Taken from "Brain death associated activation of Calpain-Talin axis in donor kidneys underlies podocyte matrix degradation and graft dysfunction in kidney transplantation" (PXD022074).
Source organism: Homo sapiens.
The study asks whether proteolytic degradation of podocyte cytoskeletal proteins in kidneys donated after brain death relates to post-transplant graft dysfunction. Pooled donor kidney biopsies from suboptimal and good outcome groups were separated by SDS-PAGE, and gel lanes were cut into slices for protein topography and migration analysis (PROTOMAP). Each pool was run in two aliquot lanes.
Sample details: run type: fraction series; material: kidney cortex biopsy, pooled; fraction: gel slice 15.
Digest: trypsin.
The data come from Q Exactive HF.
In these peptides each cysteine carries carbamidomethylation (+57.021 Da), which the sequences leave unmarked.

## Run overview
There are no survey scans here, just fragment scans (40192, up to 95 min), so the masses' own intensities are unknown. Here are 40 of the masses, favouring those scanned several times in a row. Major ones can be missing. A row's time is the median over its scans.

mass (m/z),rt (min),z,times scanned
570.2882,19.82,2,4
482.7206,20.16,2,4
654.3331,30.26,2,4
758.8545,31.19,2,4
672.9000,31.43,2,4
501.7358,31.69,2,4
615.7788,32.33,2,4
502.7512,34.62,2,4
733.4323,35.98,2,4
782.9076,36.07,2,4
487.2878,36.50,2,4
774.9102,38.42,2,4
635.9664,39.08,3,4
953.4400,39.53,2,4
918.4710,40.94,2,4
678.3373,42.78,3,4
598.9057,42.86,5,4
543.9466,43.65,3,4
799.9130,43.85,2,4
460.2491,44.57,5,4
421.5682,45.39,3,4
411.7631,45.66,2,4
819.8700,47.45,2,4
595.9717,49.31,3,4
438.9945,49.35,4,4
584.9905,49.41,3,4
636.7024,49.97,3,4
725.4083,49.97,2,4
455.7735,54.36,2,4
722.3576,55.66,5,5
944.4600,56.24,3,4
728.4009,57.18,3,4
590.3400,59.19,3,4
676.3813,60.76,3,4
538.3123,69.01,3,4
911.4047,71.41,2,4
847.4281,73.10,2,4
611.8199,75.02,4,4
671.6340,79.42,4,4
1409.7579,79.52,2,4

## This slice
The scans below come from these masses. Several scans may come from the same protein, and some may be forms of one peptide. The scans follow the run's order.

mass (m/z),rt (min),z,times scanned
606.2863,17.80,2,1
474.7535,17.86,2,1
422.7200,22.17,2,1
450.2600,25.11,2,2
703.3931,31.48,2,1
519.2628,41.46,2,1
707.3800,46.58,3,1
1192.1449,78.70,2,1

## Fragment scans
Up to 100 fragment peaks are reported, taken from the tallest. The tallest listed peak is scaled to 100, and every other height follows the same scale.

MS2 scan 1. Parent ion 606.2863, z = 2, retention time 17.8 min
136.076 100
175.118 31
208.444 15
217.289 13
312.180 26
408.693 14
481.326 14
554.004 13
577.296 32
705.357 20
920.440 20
Potential peptides:
* AGYSQQHQHR (0.99)
Annotated peaks: y1 175.118 | y2 312.180 | y4 577.296 | y5 705.357 | y7 920.440 | y6-NH3^2+ 408.693 | Imm-Y 136.076

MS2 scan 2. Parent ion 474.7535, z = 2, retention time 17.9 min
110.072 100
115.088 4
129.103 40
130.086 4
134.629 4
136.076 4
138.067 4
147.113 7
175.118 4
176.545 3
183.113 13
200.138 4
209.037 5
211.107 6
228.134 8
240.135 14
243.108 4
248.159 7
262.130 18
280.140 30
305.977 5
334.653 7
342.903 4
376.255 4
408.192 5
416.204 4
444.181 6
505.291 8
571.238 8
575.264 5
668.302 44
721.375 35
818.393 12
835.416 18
Potential peptides:
* LNSEEKTK (0.99)
Annotated peaks: y1 147.113 | y2 248.159 | y3 376.255 | y6 721.375 | y7 835.416 | b2 228.134 | y1-H2O 129.103 | y1-NH3 130.086 | y7-NH3 818.393 | b2-NH3 211.107 | a2 200.138

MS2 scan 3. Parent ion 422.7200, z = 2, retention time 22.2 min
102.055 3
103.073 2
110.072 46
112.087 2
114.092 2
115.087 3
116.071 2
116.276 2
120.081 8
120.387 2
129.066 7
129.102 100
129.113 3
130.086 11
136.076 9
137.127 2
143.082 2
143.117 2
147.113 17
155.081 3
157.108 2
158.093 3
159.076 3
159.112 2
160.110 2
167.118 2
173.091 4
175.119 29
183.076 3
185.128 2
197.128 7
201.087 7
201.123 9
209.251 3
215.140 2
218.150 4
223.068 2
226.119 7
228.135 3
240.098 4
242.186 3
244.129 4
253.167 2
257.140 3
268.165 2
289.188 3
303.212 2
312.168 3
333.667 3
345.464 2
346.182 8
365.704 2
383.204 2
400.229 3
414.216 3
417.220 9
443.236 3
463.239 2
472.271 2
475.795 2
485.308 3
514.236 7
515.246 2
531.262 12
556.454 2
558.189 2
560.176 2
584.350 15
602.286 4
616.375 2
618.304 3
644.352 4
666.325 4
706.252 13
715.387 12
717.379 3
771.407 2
Potential peptides:
* EALNAGNR (0.90)
Annotated peaks: y1 175.119 | y3 346.182 | y4 417.220 | y5 531.262 | y6 644.352 | y7 715.387 | b2 201.087 | y1-H2O 157.108 | y1-NH3 158.093 | y5-NH3 514.236 | b2-H2O 183.076 | a1 102.055 | a2 173.091 | Imm-R-NH3 112.087 | Imm-R 129.113

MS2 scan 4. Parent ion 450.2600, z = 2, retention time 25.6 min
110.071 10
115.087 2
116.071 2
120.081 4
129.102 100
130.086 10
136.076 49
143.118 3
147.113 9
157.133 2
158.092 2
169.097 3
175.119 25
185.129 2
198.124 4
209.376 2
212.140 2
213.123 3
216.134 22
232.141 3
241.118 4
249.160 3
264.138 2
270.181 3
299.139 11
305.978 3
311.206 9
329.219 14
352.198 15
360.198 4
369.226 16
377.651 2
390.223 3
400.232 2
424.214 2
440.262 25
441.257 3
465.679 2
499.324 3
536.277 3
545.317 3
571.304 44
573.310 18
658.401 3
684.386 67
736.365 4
Potential peptides:
* SKLMAPPR (0.99)
Annotated peaks: y1 175.119 | y3 369.226 | y4 440.262 | y5 571.304 | y6 684.386 | b2 216.134 | b3 329.219 | y1-NH3 158.092 | y3-NH3 352.198 | b2-H2O 198.124 | b3-H2O 311.206 | p-H2O^2+ 441.257 | internal-AP 169.097

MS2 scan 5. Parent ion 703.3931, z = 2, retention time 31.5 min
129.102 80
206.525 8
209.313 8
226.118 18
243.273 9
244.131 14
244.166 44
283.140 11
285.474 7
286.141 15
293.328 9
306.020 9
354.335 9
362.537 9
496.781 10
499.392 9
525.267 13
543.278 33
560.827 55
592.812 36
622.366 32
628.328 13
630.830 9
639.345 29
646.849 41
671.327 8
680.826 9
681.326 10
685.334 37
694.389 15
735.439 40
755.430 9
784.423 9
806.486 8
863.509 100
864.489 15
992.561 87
Potential peptides:
* IGDKEGALTAFRK (0.99)
Annotated peaks: y5 622.366 | y6 735.439 | y7 806.486 | y8 863.509 | y9 992.561 | y9^2+ 496.781 | y10^2+ 560.827 | y12^2+ 646.849 | b3 286.141 | b5 543.278 | b7 671.327 | b8 784.423 | y1-H2O 129.102 | b5-H2O 525.267 | p-H2O^2+ 694.389 | internal-DK 244.131

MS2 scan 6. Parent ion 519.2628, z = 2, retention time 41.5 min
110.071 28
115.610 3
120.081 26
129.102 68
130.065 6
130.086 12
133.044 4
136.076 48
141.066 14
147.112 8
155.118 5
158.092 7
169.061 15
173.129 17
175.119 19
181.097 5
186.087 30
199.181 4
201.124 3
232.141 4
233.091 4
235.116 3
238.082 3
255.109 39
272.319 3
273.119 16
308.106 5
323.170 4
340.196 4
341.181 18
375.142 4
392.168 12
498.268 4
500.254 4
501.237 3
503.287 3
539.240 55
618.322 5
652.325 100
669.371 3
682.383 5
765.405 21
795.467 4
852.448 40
Potential peptides:
* ANSILFCGR (0.99)
Annotated peaks: y1 175.119 | y2 232.141 | y3 392.168 | y4 539.240 | y5 652.325 | y6 765.405 | y7 852.448 | b2 186.087 | b3 273.119 | y3-NH3 375.142 | b2-NH3 169.061 | b3-H2O 255.109 | a2 158.092 | internal-SI-CO 173.129 | internal-SI 201.124 | internal-FC 308.106 | Imm-F 120.081 | Imm-C(cam) 133.044

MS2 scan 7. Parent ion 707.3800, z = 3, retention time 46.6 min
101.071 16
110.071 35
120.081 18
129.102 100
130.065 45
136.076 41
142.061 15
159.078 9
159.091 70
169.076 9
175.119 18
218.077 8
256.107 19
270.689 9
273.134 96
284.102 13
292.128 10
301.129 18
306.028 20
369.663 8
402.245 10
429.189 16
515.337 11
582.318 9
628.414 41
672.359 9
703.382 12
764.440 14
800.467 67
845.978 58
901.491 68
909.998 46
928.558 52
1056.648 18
Potential peptides:
* NWQYQETIKKGDLLLNR picked at isotope +1 (0.99)
Annotated peaks: y1 175.119 | y3 402.245 | y4 515.337 | y5 628.414 | y7 800.467 | y8 928.558 | y9 1056.648 | y13^2+ 764.440 | y14^2+ 845.978 | y15^2+ 909.998 | b2 301.129 | b3 429.189 | y15-NH3^2+ 901.491 | b2-NH3 284.102 | a2 273.134 | internal-QY 292.128 | Imm-Q 101.071 | Imm-Y 136.076 | Imm-W 159.091

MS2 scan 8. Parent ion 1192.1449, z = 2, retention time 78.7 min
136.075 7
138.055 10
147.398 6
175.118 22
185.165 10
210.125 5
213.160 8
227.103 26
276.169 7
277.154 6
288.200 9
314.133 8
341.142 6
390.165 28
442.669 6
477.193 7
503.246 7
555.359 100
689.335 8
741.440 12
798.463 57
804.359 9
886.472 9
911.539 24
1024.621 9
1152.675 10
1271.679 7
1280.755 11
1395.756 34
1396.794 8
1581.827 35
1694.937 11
Potential peptides:
* VLSPEYLWDQQLLGWPAVLR (0.99)
Annotated peaks: y1 175.118 | y2 288.200 | y5 555.359 | y6 741.440 | y7 798.463 | y8 911.539 | y9 1024.621 | y10 1152.675 | y11 1280.755 | y12 1395.756 | y13 1581.827 | y14 1694.937 | b2 213.160 | a2 185.165 | internal-PE 227.103 | internal-YL 277.154 | internal-SPE 314.133 | internal-PEY 390.165 | internal-SPEY 477.193 | internal-PEYL 503.246 | Imm-Y 136.075

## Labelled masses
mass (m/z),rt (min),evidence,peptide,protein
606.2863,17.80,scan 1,AGYSQQHQHR,DNAJB14
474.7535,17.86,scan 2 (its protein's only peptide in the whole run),LNSEEKTK,VMP1 (rests on one peptide)
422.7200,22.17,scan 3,EALNAGNR,DNAJB14
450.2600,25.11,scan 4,SKLMAPPR,MYG1
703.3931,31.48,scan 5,IGDKEGALTAFRK,PSMD6
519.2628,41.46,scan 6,ANSILFCGR,SERPINB9
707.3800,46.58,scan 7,NWQYQETIKKGDLLLNR picked at isotope +1,PSMD6
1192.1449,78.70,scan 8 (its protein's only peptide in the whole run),VLSPEYLWDQQLLGWPAVLR,ABO (rests on one peptide)

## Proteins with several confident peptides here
- Scans 1 and 3: 2 peptides of DnaJ homolog subfamily B member 14 (DNAJB14, Q8TBM8). These scans cover residues 17-24 and 223-232 of its 379 residues.
- Scans 5 and 7: 2 peptides of 26S proteasome non-ATPase regulatory subunit 6 (PSMD6, Q15008). These scans cover residues 114-126 and 363-379 of its 389 residues.